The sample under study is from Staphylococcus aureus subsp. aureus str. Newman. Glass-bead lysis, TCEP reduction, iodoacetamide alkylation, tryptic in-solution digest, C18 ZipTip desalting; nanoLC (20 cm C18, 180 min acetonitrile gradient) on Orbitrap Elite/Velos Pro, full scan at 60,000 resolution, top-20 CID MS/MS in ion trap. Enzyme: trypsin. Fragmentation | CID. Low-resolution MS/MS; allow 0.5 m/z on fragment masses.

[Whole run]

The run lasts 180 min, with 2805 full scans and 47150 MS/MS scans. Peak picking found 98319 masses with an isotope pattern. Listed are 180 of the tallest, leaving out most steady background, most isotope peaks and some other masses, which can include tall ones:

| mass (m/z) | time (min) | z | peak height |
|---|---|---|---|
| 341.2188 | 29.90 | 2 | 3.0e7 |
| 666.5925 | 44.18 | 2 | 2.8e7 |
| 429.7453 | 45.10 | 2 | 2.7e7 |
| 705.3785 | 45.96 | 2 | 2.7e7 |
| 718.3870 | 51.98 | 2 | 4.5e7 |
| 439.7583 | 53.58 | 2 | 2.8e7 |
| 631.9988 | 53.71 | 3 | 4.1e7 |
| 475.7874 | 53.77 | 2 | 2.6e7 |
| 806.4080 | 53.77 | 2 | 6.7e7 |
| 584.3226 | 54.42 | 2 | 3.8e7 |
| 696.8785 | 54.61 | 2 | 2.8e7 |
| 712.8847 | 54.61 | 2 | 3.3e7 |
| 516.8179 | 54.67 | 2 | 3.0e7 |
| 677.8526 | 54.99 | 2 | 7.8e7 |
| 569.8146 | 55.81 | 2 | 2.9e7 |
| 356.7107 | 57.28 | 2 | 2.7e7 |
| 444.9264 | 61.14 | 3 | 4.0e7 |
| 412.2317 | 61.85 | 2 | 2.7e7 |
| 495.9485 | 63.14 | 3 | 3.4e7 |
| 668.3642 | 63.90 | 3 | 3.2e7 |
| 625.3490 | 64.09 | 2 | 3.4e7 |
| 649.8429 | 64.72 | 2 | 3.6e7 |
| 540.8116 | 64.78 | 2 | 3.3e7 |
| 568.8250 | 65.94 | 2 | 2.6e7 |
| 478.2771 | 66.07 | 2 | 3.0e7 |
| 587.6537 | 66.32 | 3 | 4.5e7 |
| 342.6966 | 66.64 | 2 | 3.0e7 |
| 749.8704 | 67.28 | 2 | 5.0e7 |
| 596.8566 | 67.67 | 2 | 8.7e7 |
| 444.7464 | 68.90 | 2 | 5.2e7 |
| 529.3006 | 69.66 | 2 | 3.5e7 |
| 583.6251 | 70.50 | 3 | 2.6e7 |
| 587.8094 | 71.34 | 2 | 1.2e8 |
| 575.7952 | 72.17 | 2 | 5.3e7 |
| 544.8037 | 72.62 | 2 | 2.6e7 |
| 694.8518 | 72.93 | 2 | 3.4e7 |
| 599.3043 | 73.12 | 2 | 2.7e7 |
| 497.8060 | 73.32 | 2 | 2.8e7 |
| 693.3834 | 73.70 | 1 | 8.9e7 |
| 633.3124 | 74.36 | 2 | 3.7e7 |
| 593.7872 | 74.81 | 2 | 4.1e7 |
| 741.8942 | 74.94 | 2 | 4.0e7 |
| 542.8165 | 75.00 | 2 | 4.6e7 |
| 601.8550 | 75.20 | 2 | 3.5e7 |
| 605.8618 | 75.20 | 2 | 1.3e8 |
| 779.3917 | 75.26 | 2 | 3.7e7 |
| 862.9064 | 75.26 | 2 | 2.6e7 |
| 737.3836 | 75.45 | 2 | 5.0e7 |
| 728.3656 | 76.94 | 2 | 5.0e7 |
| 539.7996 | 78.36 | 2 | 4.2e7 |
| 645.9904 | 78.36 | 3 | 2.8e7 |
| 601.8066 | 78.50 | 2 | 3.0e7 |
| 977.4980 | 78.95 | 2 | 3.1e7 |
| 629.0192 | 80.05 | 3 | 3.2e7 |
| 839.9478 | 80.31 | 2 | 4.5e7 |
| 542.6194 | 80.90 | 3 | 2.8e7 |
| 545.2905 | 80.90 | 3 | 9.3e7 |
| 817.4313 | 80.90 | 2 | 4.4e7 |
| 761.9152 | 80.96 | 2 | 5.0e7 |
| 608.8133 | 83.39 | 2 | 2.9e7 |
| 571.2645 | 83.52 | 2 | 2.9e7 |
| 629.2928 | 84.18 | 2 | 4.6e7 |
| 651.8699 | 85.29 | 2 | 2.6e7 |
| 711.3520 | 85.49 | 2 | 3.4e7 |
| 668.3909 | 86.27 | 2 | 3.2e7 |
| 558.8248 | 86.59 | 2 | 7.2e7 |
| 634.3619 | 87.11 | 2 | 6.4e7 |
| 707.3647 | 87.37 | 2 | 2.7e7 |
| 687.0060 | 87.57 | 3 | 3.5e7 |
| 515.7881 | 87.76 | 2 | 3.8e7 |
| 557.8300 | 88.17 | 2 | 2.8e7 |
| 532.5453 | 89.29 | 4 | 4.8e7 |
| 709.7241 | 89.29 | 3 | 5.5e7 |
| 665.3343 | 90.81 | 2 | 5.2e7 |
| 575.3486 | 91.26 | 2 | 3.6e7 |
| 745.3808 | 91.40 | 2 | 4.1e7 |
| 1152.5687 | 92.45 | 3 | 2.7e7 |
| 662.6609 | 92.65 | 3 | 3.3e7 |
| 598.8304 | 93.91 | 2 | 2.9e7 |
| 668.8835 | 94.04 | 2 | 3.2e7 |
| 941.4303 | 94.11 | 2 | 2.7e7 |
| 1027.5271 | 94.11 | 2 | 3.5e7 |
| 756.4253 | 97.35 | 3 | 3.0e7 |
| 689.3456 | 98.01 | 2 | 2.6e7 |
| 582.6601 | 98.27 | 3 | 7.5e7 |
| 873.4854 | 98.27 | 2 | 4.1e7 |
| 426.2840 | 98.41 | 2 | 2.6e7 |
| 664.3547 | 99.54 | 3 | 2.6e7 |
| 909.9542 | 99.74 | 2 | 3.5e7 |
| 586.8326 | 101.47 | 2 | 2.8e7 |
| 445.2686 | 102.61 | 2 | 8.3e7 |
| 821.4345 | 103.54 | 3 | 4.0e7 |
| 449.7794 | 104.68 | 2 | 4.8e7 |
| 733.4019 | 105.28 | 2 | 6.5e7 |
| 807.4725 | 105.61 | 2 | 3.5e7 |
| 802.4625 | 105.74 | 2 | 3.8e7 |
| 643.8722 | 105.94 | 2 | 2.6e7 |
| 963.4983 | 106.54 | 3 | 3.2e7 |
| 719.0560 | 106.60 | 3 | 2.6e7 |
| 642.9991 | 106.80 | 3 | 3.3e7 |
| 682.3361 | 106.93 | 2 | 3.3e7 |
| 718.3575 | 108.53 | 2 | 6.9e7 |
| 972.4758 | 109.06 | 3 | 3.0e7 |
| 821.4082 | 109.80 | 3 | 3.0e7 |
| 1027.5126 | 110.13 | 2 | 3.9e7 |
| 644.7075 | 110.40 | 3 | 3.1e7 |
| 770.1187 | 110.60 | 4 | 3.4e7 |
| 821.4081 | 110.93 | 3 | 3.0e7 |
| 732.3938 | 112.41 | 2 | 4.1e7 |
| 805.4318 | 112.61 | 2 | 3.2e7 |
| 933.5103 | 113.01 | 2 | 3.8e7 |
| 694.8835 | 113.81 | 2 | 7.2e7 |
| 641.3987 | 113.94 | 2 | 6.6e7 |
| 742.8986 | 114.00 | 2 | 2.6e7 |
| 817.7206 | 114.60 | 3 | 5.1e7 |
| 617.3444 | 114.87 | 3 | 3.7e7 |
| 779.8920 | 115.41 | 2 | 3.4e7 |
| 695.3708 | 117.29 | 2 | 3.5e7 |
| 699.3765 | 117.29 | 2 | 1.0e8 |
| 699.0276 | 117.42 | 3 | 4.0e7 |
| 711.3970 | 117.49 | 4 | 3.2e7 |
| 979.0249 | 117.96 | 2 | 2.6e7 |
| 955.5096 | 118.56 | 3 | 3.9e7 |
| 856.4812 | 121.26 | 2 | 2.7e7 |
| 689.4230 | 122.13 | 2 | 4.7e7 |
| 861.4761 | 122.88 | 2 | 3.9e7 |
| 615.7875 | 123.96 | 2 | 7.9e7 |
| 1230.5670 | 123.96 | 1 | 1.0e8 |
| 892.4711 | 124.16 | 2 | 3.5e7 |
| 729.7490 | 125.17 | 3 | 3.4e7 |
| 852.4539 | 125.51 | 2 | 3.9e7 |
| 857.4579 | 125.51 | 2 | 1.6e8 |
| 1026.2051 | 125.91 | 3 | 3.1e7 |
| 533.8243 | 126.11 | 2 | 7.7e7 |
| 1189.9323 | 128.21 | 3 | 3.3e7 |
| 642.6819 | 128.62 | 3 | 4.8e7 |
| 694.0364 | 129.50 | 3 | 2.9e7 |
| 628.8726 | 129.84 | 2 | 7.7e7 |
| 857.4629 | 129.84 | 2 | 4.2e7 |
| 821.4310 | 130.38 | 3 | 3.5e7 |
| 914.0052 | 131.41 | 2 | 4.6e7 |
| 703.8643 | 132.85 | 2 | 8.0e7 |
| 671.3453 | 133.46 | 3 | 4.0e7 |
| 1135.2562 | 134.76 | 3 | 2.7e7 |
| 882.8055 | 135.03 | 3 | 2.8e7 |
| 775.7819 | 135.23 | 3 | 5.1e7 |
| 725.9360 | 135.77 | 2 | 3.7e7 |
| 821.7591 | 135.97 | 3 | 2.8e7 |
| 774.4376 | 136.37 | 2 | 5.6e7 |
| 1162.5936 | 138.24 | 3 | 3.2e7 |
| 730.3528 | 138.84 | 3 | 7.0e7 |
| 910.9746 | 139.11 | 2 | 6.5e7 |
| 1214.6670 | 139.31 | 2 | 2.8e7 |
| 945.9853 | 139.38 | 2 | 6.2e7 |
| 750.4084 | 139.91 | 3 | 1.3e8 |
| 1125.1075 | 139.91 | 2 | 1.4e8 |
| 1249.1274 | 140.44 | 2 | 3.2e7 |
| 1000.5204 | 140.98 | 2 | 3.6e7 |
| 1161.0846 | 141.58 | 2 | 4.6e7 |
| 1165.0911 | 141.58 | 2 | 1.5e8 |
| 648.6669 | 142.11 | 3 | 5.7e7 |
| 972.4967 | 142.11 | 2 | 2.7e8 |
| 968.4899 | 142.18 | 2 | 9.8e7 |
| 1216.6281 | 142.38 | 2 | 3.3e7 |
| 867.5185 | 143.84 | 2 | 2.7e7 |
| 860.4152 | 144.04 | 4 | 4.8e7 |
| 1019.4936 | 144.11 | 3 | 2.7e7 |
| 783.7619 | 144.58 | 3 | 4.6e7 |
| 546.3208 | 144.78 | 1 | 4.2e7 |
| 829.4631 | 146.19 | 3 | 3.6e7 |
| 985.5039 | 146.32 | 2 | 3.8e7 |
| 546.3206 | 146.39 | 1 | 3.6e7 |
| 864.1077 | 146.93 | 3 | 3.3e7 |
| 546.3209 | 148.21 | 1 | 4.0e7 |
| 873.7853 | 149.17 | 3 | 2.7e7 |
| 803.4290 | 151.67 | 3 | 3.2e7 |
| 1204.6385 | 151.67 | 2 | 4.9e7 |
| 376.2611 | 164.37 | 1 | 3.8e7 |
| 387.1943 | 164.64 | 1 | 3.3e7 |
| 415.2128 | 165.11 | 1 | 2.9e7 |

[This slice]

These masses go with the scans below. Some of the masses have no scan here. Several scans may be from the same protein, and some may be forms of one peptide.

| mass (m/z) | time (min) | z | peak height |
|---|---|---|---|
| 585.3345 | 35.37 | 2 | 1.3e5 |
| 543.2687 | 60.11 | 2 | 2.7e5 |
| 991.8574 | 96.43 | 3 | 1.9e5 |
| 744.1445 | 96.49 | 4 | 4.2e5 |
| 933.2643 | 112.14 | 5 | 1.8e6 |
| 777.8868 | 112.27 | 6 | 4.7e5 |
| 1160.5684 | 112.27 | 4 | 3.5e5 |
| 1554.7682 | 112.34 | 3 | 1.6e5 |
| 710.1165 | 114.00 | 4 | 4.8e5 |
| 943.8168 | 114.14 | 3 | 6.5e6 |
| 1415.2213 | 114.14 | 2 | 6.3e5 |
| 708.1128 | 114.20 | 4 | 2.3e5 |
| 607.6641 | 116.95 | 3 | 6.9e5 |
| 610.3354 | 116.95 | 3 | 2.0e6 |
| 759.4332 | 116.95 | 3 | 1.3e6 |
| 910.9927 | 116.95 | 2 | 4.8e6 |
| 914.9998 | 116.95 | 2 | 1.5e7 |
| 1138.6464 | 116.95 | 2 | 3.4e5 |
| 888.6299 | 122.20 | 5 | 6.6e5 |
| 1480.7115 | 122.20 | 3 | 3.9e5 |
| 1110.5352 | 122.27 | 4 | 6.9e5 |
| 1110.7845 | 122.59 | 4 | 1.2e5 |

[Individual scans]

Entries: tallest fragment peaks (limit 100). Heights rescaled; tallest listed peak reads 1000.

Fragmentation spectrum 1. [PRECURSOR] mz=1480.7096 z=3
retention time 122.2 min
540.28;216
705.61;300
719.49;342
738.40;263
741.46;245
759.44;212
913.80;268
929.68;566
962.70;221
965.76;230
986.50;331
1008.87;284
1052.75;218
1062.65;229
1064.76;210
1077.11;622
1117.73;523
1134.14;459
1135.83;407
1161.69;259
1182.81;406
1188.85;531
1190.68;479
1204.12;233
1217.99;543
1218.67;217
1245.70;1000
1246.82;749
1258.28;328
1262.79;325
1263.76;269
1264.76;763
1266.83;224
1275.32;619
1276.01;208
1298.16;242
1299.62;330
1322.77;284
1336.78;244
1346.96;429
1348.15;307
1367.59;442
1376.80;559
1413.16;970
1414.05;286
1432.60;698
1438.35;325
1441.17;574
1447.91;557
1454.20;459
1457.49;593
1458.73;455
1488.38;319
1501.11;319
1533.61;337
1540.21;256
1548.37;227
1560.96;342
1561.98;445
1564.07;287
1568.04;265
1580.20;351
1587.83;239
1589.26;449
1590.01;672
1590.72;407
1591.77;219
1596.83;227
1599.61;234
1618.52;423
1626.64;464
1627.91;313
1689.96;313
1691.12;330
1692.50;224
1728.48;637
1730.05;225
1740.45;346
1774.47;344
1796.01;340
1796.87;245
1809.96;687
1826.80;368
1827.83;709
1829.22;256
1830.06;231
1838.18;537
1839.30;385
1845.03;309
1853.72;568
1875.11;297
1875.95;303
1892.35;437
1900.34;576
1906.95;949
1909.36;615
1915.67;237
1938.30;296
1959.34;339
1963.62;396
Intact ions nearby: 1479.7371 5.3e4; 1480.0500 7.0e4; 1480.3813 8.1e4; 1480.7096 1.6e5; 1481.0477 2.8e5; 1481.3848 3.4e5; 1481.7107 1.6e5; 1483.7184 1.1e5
First choice: ELKEEHGYFEPQQFENPAN(+0.98)PEVHELTTGPELLQQFEGK - 40%; or ELKEEHGYFEPQQFENPANPEVHELTTGPELLQQFEGK selected as M+1 - 20%; or ELKEEHGYFEPQQFEN(+0.98)PANPEVHELTTGPELLQQFEGK - 15%; or none of these - 25%
Peak identities (best match):
| m/z | ion |
|---|---|
| 962.70 | y8 |
| 986.50 | b8 |
| 1134.14 | y20^2 |
| 1188.85 | y10 |
| 1245.70 | y11 |
| 1246.82 | y11 iso1 |
| 1258.28 | b21^2 |
| 1262.79 | b10 |
| 1263.76 | b10 iso1 |
| 1275.32 | y23^2 |
| 1346.96 | y12 |
| 1348.15 | y12 iso1 |
| 1413.16 | y25^2 or b36^3 |
| 1447.91 | y13 |
| 1560.96 | y14 |
| 1587.83 | a13 |
| 1590.01 | y28^2 |
| 1689.96 | y15 |
| 1691.12 | y15 iso1 |
| 1829.22 | y32-H2O^2 |
| 1838.18 | y32^2 |

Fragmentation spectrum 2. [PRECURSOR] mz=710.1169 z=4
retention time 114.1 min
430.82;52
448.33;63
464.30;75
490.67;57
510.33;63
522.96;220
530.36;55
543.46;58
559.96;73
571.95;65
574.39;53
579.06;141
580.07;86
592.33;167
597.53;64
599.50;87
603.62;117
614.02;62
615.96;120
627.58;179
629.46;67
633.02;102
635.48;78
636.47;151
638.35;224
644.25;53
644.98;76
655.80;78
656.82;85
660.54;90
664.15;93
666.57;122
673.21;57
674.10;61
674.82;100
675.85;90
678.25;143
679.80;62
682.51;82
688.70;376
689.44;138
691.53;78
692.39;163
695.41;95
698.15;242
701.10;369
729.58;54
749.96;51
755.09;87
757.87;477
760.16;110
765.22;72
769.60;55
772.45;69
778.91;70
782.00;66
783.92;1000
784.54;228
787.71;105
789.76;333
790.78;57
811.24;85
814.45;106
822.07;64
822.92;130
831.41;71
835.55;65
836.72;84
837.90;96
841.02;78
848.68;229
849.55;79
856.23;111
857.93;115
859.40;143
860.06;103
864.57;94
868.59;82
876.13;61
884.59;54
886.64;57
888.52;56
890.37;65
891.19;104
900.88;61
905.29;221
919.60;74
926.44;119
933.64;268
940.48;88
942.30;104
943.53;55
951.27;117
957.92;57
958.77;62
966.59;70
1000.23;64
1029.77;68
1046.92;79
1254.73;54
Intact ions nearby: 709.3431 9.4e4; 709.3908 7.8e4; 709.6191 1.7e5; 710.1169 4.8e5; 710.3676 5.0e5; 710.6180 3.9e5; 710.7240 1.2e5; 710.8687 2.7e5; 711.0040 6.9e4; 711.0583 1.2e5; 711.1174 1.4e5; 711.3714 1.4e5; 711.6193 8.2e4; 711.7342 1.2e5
First choice: EYPNIEIVAIEPEASPVLSGGEPGPHK(+8.01) - 85%; or none of these - 15%
Peak identities:
| m/z | ion |
|---|---|
| 635.48 | y13^2 |
| 660.54 | y20^3 |
| 783.92 | y16^2 |
| 848.68 | y17^2 |
| 859.40 | b7 |
| 905.29 | y18^2 |
| 926.44 | b17^2 |
| 940.48 | y19^2 or b8-H2O |

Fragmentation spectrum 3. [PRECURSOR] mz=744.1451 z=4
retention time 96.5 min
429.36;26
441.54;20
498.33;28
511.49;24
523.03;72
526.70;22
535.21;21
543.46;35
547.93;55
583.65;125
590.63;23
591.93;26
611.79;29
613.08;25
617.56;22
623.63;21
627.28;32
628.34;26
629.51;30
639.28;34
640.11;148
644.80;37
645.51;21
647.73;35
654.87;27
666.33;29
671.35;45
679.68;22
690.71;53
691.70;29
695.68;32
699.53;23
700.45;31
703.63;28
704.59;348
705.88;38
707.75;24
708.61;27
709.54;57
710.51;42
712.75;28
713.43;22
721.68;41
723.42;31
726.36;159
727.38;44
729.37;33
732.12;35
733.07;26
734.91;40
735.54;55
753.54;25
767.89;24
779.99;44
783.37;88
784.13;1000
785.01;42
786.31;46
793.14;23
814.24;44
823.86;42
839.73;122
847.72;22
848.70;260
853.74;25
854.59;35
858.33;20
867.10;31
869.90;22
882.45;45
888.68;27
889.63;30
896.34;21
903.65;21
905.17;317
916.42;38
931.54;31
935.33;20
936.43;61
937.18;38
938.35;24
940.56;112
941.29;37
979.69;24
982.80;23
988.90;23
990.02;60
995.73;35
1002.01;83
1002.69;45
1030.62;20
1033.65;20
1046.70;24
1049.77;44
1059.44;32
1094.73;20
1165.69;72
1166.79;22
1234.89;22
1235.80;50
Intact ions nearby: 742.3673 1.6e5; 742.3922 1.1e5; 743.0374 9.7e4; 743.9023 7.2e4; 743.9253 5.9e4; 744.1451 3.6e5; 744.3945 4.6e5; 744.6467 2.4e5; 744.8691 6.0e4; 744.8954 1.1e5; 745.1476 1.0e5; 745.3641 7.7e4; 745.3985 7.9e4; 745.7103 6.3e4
Relative to scan 2, the neutral mass is about 136.11 Da heavier. Shared peaks include scan 2's y16^2, y17^2 and y18^2.
First choice: K(+8.01)EYPNIEIVAIEPEASPVLSGGEPGPHK(+8.01) - 99%
Peak identities:
| m/z | ion |
|---|---|
| 583.65 | b10^2 |
| 640.11 | b11^2 or b5 |
| 704.59 | b12^2 |
| 726.36 | y15-H2O^2 |
| 729.37 | y7 |
| 784.13 | y16^2 |
| 786.31 | y8 |
| 839.73 | y17-H2O^2 or y17-NH3^2 |
| 848.70 | y17^2 |
| 882.45 | b7 |
| 905.17 | y18^2 |
| 940.56 | y19^2 or b27^3 |

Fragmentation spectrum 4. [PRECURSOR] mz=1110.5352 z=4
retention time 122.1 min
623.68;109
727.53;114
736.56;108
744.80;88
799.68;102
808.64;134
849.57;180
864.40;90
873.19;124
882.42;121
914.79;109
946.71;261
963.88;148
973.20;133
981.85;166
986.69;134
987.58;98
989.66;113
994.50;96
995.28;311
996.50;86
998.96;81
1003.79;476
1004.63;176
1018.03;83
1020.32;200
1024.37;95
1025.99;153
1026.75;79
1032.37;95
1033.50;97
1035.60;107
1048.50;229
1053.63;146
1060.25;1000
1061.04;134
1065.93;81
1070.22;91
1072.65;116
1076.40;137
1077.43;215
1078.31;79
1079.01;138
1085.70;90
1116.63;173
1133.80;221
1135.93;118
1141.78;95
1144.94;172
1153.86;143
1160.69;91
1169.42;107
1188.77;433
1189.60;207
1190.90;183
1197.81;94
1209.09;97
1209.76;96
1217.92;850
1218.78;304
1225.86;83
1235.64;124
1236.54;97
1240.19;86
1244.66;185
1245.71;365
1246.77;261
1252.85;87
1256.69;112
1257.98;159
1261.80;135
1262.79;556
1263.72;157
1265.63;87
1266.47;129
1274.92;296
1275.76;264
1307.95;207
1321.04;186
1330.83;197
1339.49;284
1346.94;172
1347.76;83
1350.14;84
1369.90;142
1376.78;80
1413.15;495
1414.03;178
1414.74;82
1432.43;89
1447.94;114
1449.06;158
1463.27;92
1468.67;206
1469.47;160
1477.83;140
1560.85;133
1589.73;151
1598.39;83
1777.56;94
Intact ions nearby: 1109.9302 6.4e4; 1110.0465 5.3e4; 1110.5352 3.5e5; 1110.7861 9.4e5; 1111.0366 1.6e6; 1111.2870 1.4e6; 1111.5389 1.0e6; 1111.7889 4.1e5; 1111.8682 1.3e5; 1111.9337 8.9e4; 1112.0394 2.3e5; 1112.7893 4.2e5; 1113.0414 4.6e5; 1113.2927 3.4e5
First choice: ELKEEHGYFEPQQFENPANPEVHELTTGPELLQQFEGK - 99%
Peak identities:
| m/z | ion |
|---|---|
| 736.56 | y6 |
| 808.64 | b13^2 |
| 849.57 | y7 |
| 946.71 | b15^2 |
| 986.69 | b8 |
| 987.58 | b8 iso1 |
| 1003.79 | b16^2 |
| 1060.25 | y28^3 |
| 1116.63 | b9-NH3 |
| 1133.80 | y20^2 or b9 |
| 1144.94 | b19^2 |
| 1169.42 | y21^2 |
| 1188.77 | y10 |
| 1189.60 | y10 iso1 |
| 1217.92 | y22^2 |
| 1244.66 | b10-H2O |
| 1245.71 | y11 |
| 1246.77 | y11 iso1 |
| 1257.98 | b21^2 |
| 1262.79 | b10 |
| 1263.72 | b10 iso1 |
| 1274.92 | y23^2 |
| 1339.49 | y24^2 |
| 1346.94 | y12 |
| 1347.76 | y12 iso1 |
| 1413.15 | y25^2 or b36^3 |
| 1447.94 | y13 |
| 1560.85 | y14 |

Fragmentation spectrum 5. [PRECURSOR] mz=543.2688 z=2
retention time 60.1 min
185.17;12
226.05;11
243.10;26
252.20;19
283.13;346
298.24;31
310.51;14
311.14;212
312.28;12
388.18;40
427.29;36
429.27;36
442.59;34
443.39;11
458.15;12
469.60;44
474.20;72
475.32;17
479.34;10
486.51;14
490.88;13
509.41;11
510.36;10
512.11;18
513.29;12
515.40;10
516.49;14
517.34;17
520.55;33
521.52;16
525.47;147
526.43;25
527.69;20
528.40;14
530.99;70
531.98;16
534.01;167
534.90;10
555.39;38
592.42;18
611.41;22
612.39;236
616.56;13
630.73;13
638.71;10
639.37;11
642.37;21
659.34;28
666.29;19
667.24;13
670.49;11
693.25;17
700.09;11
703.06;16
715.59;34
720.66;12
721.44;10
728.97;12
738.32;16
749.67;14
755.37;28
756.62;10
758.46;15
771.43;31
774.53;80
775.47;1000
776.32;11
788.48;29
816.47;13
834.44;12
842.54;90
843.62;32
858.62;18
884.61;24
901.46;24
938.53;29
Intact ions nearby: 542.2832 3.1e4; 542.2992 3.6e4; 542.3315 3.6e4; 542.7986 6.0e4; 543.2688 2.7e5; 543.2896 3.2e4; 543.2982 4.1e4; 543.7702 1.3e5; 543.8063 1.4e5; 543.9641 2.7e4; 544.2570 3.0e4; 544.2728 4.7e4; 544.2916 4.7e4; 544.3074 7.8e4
First choice: FYYGQEIR(+10.01) - 99%
Peak identities:
| m/z | ion |
|---|---|
| 283.13 | a2 |
| 298.24 | y2 |
| 311.14 | b2 |
| 388.18 | y6^2 |
| 427.29 | y3 |
| 474.20 | b3 |
| 475.32 | b3 iso1 |
| 555.39 | y4 |
| 612.39 | y5 |
| 642.37 | b5-NH3 |
| 659.34 | b5 |
| 771.43 | b6-NH3 |
| 775.47 | y6 |
| 776.32 | y6 iso1 |
| 788.48 | b6 |
| 901.46 | b7 |
| 938.53 | y7 |

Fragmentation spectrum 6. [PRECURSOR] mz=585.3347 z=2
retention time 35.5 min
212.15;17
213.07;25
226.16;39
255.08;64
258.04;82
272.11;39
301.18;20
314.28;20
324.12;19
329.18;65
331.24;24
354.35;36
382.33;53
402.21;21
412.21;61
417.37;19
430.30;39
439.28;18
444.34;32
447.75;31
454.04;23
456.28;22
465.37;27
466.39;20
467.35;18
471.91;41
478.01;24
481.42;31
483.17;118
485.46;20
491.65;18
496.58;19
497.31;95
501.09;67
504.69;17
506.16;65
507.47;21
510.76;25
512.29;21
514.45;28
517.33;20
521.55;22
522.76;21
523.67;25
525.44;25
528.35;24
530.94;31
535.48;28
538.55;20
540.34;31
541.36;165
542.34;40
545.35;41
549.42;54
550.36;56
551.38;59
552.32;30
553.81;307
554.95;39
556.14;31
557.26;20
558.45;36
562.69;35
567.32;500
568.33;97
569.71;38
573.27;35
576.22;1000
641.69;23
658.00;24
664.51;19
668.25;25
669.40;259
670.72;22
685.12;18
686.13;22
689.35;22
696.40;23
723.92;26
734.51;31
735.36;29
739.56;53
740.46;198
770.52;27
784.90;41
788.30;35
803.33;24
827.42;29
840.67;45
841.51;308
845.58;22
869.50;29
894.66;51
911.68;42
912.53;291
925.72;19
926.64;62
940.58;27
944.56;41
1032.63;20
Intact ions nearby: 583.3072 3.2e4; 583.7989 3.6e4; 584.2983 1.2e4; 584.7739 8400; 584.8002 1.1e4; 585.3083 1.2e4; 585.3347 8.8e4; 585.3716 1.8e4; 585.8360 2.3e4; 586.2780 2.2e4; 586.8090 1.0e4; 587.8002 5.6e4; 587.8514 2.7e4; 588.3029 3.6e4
First choice: TGVATASTVGVAK(+8.01) - 98%
Peak identities:
| m/z | ion |
|---|---|
| 226.16 | y2 |
| 258.04 | b3 |
| 329.18 | b4 |
| 382.33 | y4 |
| 402.21 | a5 |
| 412.21 | b5-H2O |
| 430.30 | b5 |
| 481.42 | y5 |
| 483.17 | b6-H2O |
| 497.31 | y11-H2O^2 |
| 576.22 | parent-H2O^2 |
| 669.40 | y7 |
| 689.35 | b8 |
| 740.46 | y8 |
| 827.42 | b10-H2O |
| 841.51 | y9 |
| 912.53 | y10 |
| 944.56 | b11 |

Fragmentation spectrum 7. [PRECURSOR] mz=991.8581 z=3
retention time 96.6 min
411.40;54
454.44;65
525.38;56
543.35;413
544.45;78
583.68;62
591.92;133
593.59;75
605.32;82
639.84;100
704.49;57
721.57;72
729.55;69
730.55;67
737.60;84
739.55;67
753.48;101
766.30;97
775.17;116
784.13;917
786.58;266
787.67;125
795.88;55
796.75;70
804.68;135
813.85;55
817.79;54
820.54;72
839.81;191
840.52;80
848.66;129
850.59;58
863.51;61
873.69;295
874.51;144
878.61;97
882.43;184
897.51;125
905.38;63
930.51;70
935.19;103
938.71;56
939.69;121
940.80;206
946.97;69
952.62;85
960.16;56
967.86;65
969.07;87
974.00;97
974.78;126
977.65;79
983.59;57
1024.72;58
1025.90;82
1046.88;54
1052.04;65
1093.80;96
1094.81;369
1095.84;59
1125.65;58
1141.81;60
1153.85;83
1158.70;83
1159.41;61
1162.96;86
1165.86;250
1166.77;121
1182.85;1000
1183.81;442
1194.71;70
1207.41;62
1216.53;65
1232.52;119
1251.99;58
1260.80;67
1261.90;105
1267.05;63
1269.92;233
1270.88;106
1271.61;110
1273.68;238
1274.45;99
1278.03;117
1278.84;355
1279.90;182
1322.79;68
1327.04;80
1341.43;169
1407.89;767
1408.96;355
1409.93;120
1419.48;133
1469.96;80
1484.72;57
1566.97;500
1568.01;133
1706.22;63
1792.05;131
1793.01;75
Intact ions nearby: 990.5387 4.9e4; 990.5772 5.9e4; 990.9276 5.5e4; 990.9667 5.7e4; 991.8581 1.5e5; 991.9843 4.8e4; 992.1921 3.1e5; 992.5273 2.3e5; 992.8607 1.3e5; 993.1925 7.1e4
The same neutral mass as scan 3, at another charge and at about the same time. Recurring here: scan 3's b12^2, y7, y8, y16^2, y17^2 and y18^2.
First choice: K(+8.01)EYPNIEIVAIEPEASPVLSGGEPGPHK(+8.01) - 99%
Peak identities:
| m/z | ion |
|---|---|
| 411.40 | b3-H2O |
| 525.38 | y5-H2O |
| 543.35 | y5 |
| 544.45 | y5 iso1 |
| 591.92 | y12^2 |
| 704.49 | b12^2 |
| 729.55 | y7 |
| 753.48 | b6 |
| 775.17 | y16-H2O^2 |
| 784.13 | y16^2 |
| 786.58 | y8 |
| 787.67 | y8 iso1 |
| 817.79 | b14^2 |
| 839.81 | y17-H2O^2 |
| 848.66 | y17^2 |
| 873.69 | y9 |
| 874.51 | y9 iso1 |
| 905.38 | y18^2 |
| 977.65 | b8-H2O |
| 1046.88 | y21^2 |
| 1094.81 | b9 or b20^2 |
| 1165.86 | b10 |
| 1166.77 | b10 iso1 |
| 1182.85 | y12 |
| 1183.81 | y12 iso1 |
| 1207.41 | b23-H2O^2 |
| 1260.80 | b11-H2O |
| 1261.90 | b11-NH3 |
| 1269.92 | y13 |
| 1270.88 | y13 iso1 |
| 1278.84 | b11 |
| 1279.90 | b11 iso1 |
| 1407.89 | b12 |
| 1408.96 | b12 iso1 |
| 1419.48 | y27^2 |
| 1469.96 | y15 |
| 1566.97 | y16 |
| 1568.01 | y16 iso1 |
| 1792.05 | b16 |
| 1793.01 | b16 iso1 |

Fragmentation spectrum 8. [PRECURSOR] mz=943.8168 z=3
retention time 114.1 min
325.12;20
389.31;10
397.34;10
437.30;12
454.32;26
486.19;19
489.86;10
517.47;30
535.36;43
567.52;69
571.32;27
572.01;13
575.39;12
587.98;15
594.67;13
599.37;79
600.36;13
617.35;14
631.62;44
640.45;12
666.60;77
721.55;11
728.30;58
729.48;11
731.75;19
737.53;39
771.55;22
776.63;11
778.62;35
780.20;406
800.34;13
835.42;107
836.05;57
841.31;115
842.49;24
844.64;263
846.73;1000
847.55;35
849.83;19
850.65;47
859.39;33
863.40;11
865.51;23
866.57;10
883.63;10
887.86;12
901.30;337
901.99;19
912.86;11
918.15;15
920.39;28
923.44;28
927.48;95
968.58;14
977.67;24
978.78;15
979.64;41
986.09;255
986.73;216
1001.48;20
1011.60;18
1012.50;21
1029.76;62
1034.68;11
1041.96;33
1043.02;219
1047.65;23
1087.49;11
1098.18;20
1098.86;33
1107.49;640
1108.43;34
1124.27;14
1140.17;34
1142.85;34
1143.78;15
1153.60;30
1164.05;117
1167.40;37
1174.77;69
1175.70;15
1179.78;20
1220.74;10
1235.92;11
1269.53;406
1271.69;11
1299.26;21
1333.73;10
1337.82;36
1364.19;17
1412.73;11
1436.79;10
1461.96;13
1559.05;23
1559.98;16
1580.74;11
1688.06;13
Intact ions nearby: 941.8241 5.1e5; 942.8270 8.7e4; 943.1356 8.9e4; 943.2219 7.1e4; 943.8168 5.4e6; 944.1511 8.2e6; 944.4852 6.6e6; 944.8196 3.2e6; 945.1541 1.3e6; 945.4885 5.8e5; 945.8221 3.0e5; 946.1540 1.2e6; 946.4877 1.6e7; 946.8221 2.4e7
Relative to scan 2, the neutral mass is about 8.01 Da lighter. Recurring here: that scan's b7. Shifted by that mass, divided by the ion's charge: that scan's y13^2 to 631.62, y16^2 to 780.20, y17^2 to 844.64, y18^2 to 901.30.
First choice: EYPNIEIVAIEPEASPVLSGGEPGPHK - 99%
Peak identities:
| m/z | ion |
|---|---|
| 517.47 | y5-H2O |
| 535.36 | y5 |
| 599.37 | b5-H2O |
| 600.36 | b5-H2O iso1 |
| 631.62 | y13^2 |
| 778.62 | y8 |
| 780.20 | y16^2 |
| 835.42 | y17-H2O^2 |
| 844.64 | y17^2 |
| 846.73 | y25^3 |
| 859.39 | b7 |
| 865.51 | y9 |
| 866.57 | y9 iso1 |
| 901.30 | y18^2 |
| 927.48 | y19-H2O^2 |
| 986.09 | y20^2 |
| 1029.76 | b9 |
| 1043.02 | y21^2 |
| 1098.18 | y22-H2O^2 |
| 1107.49 | y22^2 |
| 1142.85 | b10 |
| 1143.78 | b10 iso1 |
| 1164.05 | y23^2 |
| 1174.77 | y12 |
| 1175.70 | y12 iso1 |
| 1269.53 | y25^2 |
| 1559.05 | y16 |
| 1559.98 | y16 iso1 |

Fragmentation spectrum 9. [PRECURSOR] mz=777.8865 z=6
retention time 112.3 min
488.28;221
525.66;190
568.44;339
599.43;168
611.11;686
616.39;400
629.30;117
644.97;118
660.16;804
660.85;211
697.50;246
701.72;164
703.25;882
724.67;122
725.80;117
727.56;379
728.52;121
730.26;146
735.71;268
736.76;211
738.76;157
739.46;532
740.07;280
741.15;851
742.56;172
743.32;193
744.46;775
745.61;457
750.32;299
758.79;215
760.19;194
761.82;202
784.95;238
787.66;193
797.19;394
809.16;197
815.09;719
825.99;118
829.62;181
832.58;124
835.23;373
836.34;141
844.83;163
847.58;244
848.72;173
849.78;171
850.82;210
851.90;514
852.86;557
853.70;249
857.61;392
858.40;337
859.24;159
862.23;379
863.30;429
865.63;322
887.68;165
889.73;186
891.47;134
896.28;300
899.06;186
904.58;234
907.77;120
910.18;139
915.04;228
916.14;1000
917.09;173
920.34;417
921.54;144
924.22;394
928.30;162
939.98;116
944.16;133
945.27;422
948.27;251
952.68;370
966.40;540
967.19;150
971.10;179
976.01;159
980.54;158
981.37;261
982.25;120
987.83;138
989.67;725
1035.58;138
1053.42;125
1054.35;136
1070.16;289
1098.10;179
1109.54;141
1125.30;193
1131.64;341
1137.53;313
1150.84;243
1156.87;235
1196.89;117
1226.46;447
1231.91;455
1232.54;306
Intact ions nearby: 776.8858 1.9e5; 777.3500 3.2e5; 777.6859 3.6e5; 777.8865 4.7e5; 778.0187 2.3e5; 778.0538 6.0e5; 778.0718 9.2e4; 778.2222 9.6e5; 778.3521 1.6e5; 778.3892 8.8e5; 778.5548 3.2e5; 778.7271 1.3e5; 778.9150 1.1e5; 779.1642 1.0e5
First choice: AK(+8.01)ELK(+8.01)EEHGYFEPQQFENPANPEVHELTTGPELLQQFEGK(+8.01) - 99%
Peak identities:
| m/z | ion |
|---|---|
| 488.28 | y4 |
| 616.39 | y5 |
| 697.50 | b6-H2O |
| 739.46 | b12^2 |
| 744.46 | y6 |
| 745.61 | y6 iso1 |
| 815.09 | y22^3 |
| 857.61 | y7 |
| 916.14 | b15^2 |
| 1137.53 | y20^2 or b29^3 |
| 1196.89 | y10 |
| 1231.91 | b32^3 |

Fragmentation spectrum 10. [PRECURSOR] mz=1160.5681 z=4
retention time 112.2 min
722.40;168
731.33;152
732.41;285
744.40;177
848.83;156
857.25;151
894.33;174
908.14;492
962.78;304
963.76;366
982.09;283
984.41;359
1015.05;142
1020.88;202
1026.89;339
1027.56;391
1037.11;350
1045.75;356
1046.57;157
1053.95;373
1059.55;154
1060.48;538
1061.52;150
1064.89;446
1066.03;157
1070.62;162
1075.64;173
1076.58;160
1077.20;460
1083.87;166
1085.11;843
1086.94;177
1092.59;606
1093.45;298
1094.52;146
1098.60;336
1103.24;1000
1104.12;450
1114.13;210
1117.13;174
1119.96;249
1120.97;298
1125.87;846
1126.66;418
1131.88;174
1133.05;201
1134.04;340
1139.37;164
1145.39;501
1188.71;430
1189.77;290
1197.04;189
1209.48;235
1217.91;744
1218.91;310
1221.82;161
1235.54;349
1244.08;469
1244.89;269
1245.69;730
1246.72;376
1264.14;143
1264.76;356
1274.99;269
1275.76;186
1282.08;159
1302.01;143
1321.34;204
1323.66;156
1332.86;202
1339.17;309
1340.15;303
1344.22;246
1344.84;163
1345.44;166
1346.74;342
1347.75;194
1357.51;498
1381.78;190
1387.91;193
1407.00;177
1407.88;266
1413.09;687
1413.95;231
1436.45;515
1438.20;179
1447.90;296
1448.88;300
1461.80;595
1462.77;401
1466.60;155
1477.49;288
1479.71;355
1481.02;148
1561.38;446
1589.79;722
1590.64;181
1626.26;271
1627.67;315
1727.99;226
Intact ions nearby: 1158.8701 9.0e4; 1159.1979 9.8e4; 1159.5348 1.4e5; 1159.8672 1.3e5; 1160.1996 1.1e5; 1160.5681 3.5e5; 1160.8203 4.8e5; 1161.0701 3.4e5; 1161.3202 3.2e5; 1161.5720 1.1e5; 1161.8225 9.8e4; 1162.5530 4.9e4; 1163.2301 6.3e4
First choice: AKELKEEHGYFEPQQFENPANPEVHELTTGPELLQQFEGK selected as M+1 - 70%; or AKELKEEHGYFEPQQFENPAN(+0.98)PEVHELTTGPELLQQFEGK - 10%; or none of these - 20%
Peak identities (best match):
| m/z | ion |
|---|---|
| 908.14 | b15^2 |
| 962.78 | y8 |
| 1064.89 | b27^3 |
| 1098.60 | b28^3 |
| 1103.24 | b18^2 or y29^3 |
| 1134.04 | y20^2 |
| 1188.71 | y10 |
| 1189.77 | y10 iso1 |
| 1217.91 | y22^2 |
| 1244.08 | b21^2 |
| 1245.69 | y11 |
| 1246.72 | y11 iso1 |
| 1274.99 | y23^2 |
| 1332.86 | b11 |
| 1339.17 | y24^2 |
| 1346.74 | y12 |
| 1347.75 | y12 iso1 |
| 1357.51 | b23^2 |
| 1407.00 | b24^2 |
| 1413.09 | y25^2 |
| 1447.90 | y13 |
| 1448.88 | y13 iso1 |
| 1461.80 | b12 |
| 1462.77 | b12 iso1 |

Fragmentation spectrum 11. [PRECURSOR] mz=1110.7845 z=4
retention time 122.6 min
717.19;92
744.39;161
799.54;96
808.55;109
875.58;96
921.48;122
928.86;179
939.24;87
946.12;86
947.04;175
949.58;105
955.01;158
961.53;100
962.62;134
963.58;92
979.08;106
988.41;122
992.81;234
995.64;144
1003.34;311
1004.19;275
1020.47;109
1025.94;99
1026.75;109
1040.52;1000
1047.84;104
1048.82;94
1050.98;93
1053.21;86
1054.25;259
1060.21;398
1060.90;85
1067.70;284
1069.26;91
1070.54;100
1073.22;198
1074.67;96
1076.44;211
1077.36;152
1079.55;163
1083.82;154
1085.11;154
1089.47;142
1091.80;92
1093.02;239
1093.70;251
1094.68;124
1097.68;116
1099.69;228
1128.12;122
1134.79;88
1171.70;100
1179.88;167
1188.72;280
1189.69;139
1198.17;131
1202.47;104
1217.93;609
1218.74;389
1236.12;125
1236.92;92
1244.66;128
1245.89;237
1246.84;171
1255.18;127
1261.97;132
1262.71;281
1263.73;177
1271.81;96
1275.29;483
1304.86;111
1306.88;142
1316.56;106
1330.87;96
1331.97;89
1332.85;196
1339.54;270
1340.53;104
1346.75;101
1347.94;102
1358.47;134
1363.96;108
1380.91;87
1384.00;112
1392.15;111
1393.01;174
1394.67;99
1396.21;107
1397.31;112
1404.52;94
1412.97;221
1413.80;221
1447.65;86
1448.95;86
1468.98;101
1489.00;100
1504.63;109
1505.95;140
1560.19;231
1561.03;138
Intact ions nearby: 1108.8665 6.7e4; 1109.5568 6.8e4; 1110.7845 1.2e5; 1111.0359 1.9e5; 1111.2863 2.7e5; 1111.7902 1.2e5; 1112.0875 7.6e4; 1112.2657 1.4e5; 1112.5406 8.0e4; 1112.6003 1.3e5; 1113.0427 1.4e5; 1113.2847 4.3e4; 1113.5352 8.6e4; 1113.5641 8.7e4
First choice: ELKEEHGYFEPQQFENPANPEVHELTTGPELLQQFEGK selected as M+1 - 80%; or none of these - 20%
Peak identities:
| m/z | ion |
|---|---|
| 962.62 | y8 |
| 963.58 | y8 iso1 |
| 1003.34 | b16^2 |
| 1060.21 | y28^3 |
| 1091.80 | y9 |
| 1188.72 | y10 |
| 1189.69 | y10 iso1 |
| 1217.93 | y22^2 |
| 1245.89 | y11 |
| 1246.84 | y11 iso1 |
| 1262.71 | b10 |
| 1263.73 | b10 iso1 |
| 1339.54 | y24^2 |
| 1346.75 | y12 |
| 1347.94 | y12 iso1 |
| 1412.97 | y25^2 or b36^3 |

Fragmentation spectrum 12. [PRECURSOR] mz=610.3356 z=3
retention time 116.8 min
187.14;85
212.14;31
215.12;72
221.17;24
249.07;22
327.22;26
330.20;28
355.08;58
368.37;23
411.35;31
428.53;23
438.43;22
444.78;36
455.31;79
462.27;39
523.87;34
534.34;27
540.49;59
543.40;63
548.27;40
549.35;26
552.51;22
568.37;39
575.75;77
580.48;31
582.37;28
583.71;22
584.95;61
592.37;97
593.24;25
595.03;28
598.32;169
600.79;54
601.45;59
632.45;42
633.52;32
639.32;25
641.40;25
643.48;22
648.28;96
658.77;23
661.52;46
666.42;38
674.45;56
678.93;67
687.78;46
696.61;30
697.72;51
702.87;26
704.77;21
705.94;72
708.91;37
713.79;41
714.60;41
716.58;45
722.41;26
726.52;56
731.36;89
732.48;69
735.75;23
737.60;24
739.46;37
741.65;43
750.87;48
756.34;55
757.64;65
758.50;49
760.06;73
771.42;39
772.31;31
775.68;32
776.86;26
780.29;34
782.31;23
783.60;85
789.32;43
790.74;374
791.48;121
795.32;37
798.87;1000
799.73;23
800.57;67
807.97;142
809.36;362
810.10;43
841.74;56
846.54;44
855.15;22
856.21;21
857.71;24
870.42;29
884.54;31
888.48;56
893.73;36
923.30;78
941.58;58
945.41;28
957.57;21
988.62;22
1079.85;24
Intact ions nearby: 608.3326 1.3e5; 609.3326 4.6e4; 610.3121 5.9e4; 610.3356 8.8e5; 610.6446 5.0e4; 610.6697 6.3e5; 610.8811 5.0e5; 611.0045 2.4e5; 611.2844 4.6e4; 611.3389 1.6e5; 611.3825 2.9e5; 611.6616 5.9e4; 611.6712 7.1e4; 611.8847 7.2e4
First choice: TIDAFLAGVGTGGTLSGVGK(+8.01) - 99%
Peak identities:
| m/z | ion |
|---|---|
| 187.14 | a2 |
| 212.14 | y2 |
| 215.12 | b2 |
| 330.20 | b3 |
| 368.37 | y4 |
| 455.31 | y5 |
| 548.27 | b5 |
| 568.37 | y6 |
| 661.52 | b6 |
| 726.52 | y8 |
| 731.36 | b16^2 |
| 783.60 | y9 |
| 798.87 | y18-H2O^2 |
| 807.97 | y18^2 |
| 809.36 | b18^2 |
| 884.54 | y10 |
| 888.48 | b9 |
| 941.58 | y11 |

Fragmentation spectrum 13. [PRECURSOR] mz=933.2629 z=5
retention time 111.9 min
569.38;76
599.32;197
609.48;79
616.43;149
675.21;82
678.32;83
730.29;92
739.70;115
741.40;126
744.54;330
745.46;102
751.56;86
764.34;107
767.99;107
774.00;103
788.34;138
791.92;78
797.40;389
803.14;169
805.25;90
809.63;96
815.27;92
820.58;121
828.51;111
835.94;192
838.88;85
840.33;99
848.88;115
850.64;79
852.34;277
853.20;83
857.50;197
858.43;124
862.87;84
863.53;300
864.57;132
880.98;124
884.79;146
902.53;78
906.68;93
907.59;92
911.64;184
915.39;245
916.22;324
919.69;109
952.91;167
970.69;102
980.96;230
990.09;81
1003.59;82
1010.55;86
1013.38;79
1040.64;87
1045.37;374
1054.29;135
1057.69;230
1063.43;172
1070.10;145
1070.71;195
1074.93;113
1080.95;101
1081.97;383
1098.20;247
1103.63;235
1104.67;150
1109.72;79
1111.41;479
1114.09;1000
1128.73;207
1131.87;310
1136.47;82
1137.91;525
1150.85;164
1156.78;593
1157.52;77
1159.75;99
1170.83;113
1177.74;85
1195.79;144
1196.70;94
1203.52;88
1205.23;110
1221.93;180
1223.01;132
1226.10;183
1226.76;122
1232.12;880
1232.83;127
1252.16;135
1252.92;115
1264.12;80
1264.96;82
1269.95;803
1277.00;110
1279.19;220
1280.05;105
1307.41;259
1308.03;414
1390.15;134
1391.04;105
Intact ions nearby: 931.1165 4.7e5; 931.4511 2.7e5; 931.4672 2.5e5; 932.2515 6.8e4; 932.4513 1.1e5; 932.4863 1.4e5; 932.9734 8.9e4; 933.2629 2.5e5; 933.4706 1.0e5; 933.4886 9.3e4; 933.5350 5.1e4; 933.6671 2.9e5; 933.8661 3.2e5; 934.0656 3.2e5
Same neutral mass as scan 9, in a different charge state and at about the same time. The peaks in common include scan 9's b15^2, y5, y6 and y7.
First choice: AK(+8.01)ELK(+8.01)EEHGYFEPQQFENPANPEVHELTTGPELLQQFEGK(+8.01) - 90%
Peak identities:
| m/z | ion |
|---|---|
| 569.38 | b5-NH3 |
| 616.43 | y5 |
| 744.54 | y6 |
| 745.46 | y6 iso1 |
| 797.40 | b20^3 |
| 857.50 | y7 |
| 858.43 | y7 iso1 |
| 916.22 | b15^2 |
| 970.69 | y8 |
| 1111.41 | b18^2 |
| 1137.91 | y20^2 |
| 1159.75 | b19^2 |
| 1252.16 | b21^2 |

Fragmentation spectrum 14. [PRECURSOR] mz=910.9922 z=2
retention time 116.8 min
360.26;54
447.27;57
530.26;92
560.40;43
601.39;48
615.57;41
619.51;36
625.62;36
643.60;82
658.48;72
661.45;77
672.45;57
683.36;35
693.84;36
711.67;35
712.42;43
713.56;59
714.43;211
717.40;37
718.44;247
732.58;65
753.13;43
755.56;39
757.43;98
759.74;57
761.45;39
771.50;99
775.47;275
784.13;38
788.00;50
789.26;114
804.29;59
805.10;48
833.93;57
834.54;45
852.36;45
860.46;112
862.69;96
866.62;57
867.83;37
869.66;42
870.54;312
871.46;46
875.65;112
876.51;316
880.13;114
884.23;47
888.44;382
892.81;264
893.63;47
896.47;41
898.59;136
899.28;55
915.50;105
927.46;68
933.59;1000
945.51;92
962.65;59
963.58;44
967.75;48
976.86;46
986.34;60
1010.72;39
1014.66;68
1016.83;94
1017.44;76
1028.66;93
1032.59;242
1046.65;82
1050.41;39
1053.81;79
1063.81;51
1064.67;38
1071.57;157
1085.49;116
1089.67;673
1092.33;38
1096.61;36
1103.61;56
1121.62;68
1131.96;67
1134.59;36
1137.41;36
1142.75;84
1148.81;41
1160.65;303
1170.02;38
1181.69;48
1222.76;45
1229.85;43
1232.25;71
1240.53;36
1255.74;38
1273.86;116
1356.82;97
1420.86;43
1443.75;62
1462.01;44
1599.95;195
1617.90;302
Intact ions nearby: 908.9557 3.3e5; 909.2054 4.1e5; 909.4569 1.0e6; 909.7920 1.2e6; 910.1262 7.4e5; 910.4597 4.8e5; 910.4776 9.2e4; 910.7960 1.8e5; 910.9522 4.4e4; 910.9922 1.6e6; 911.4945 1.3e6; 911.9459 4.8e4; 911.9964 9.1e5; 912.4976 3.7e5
Compared with scan 12, this peptide measures about 8.02 Da lighter. The peaks in common include that scan's b9. Shifted by that mass: that scan's y4 to 360.26, y5 to 447.27, y6 to 560.40, y8 to 718.44, y9 to 775.47.
First choice: TIDAFLAGVGTGGTLSGVGK - 99%
Peak identities:
| m/z | ion |
|---|---|
| 360.26 | y4 |
| 447.27 | y5 |
| 530.26 | b5-H2O |
| 560.40 | y6 |
| 714.43 | b7-H2O |
| 718.44 | y8 |
| 757.43 | y9-H2O |
| 761.45 | a8 |
| 771.50 | b8-H2O |
| 775.47 | y9 |
| 860.46 | y19^2 or a9 |
| 870.54 | b9-H2O |
| 871.46 | b9-H2O iso1 |
| 876.51 | y10 |
| 888.44 | b9 |
| 915.50 | y11-H2O |
| 927.46 | b10-H2O |
| 933.59 | y11 |
| 945.51 | b10 |
| 1014.66 | y12-H2O |
| 1028.66 | b11-H2O |
| 1032.59 | y12 |
| 1046.65 | b11 |
| 1071.57 | y13-H2O |
| 1089.67 | y13 |
| 1103.61 | b12 |
| 1142.75 | b13-H2O or y14-H2O |
| 1160.65 | y14 |
| 1255.74 | y15-H2O |
| 1273.86 | y15 |
| 1356.82 | b15-H2O |
| 1420.86 | y16 |
| 1443.75 | b16-H2O |
| 1599.95 | b18-H2O |
| 1617.90 | b18 |

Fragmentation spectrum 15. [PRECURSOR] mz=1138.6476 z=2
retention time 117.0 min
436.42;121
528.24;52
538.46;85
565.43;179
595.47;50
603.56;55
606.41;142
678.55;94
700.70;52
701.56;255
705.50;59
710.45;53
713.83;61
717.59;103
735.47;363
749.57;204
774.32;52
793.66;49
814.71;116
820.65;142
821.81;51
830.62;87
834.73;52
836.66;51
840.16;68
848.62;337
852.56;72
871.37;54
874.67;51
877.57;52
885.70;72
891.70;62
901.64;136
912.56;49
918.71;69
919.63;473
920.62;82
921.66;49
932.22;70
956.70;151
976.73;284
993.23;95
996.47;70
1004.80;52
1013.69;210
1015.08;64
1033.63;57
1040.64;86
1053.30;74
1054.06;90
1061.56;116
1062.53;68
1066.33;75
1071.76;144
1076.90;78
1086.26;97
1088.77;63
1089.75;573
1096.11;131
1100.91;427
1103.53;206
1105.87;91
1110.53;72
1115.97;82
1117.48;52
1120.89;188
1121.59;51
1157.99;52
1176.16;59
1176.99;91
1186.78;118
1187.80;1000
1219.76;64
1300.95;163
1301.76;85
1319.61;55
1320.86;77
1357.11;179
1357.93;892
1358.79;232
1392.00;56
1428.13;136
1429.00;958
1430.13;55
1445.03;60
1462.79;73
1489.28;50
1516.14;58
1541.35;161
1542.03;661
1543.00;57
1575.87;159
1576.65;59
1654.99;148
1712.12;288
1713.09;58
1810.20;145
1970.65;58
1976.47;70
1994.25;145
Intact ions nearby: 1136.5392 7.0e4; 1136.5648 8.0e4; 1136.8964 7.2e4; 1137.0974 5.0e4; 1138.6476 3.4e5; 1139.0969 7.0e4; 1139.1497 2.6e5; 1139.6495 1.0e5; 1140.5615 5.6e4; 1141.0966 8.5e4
First choice: VAK(+8.01)EEGILAGISSGAAIYAAIQK(+8.01) - 99%
Peak identities:
| m/z | ion |
|---|---|
| 436.42 | b4 |
| 538.46 | y5 |
| 565.43 | b5 |
| 701.56 | y6 |
| 717.59 | b7-H2O |
| 735.47 | b7 |
| 814.71 | y7 |
| 820.65 | a8 |
| 830.62 | b8-H2O |
| 848.62 | b8 |
| 885.70 | y8 |
| 891.70 | a9 |
| 901.64 | b9-H2O |
| 919.63 | b9 |
| 920.62 | b9 iso1 |
| 956.70 | y9 |
| 976.73 | b10 |
| 1013.69 | y10 |
| 1054.06 | y21^2 |
| 1071.76 | b11-H2O |
| 1089.75 | b11 |
| 1100.91 | y11 |
| 1187.80 | y12 |
| 1300.95 | y13 |
| 1301.76 | y13 iso1 |
| 1320.86 | b14 |
| 1357.93 | y14 |
| 1358.79 | y14 iso1 |
| 1392.00 | b15 |
| 1429.00 | y15 |
| 1430.13 | y15 iso1 |
| 1445.03 | b16-H2O |
| 1462.79 | b16 |
| 1542.03 | y16 |
| 1543.00 | y16 iso1 |
| 1575.87 | b17 |
| 1654.99 | y17 |
| 1712.12 | y18 |
| 1713.09 | y18 iso1 |
| 1810.20 | b19 |
| 1994.25 | b21 |

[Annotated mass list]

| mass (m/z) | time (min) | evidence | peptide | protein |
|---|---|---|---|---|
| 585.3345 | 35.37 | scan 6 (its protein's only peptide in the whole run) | TGVATASTVGVAK(+8.01) | lyrA (rests on one peptide) |
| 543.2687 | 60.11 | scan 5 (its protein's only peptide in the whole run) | FYYGQEIR(+10.01) | Tyrosine-protein phosphatase (A0A641A8Q6) (rests on one peptide) |
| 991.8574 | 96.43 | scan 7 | K(+8.01)EYPNIEIVAIEPEASPVLSGGEPGPHK(+8.01) | cysK |
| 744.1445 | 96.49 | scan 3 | K(+8.01)EYPNIEIVAIEPEASPVLSGGEPGPHK(+8.01) | cysK |
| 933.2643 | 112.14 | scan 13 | AK(+8.01)ELK(+8.01)EEHGYFEPQQFENPANPEVHELTTGPELLQQFEGK(+8.01) | cysK |
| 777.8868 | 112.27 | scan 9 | AK(+8.01)ELK(+8.01)EEHGYFEPQQFENPANPEVHELTTGPELLQQFEGK(+8.01) | cysK |
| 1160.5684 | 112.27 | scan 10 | AKELKEEHGYFEPQQFENPANPEVHELTTGPELLQQFEGK selected as M+1 (uncertain) | cysK, if the peptide is right |
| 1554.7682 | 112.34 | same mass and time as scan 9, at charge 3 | AK(+8.01)ELK(+8.01)EEHGYFEPQQFENPANPEVHELTTGPELLQQFEGK(+8.01) | cysK |
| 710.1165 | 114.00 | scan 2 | EYPNIEIVAIEPEASPVLSGGEPGPHK(+8.01) | cysK |
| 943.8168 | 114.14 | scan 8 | EYPNIEIVAIEPEASPVLSGGEPGPHK | cysK |
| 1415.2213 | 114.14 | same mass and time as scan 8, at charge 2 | EYPNIEIVAIEPEASPVLSGGEPGPHK | cysK |
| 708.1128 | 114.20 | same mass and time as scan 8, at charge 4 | EYPNIEIVAIEPEASPVLSGGEPGPHK | cysK |
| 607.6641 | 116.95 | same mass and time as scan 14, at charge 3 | TIDAFLAGVGTGGTLSGVGK | cysK |
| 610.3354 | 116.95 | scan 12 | TIDAFLAGVGTGGTLSGVGK(+8.01) | cysK |
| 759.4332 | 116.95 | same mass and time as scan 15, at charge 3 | VAK(+8.01)EEGILAGISSGAAIYAAIQK(+8.01) | cysK |
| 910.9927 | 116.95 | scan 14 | TIDAFLAGVGTGGTLSGVGK | cysK |
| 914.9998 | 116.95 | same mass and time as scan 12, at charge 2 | TIDAFLAGVGTGGTLSGVGK(+8.01) | cysK |
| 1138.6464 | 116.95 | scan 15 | VAK(+8.01)EEGILAGISSGAAIYAAIQK(+8.01) | cysK |
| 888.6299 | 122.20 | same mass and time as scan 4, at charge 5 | ELKEEHGYFEPQQFENPANPEVHELTTGPELLQQFEGK | cysK |
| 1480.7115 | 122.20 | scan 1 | ELKEEHGYFEPQQFENPAN(+0.98)PEVHELTTGPELLQQFEGK (only a guess) | cysK, if the peptide is right |
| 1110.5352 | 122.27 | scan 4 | ELKEEHGYFEPQQFENPANPEVHELTTGPELLQQFEGK | cysK |
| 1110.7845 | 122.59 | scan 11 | ELKEEHGYFEPQQFENPANPEVHELTTGPELLQQFEGK selected as M+1 (uncertain) | cysK, if the peptide is right |

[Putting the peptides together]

- Scans 2, 3, 4, 7, 8, 9, 12, 13, 14 and 15: 6 peptides of Cysteine synthase (cysK, P63870). These scans cover residues 131-190, 194-221 and 257-279 of its 310 residues. Scans 1, 10 and 11 may belong here too.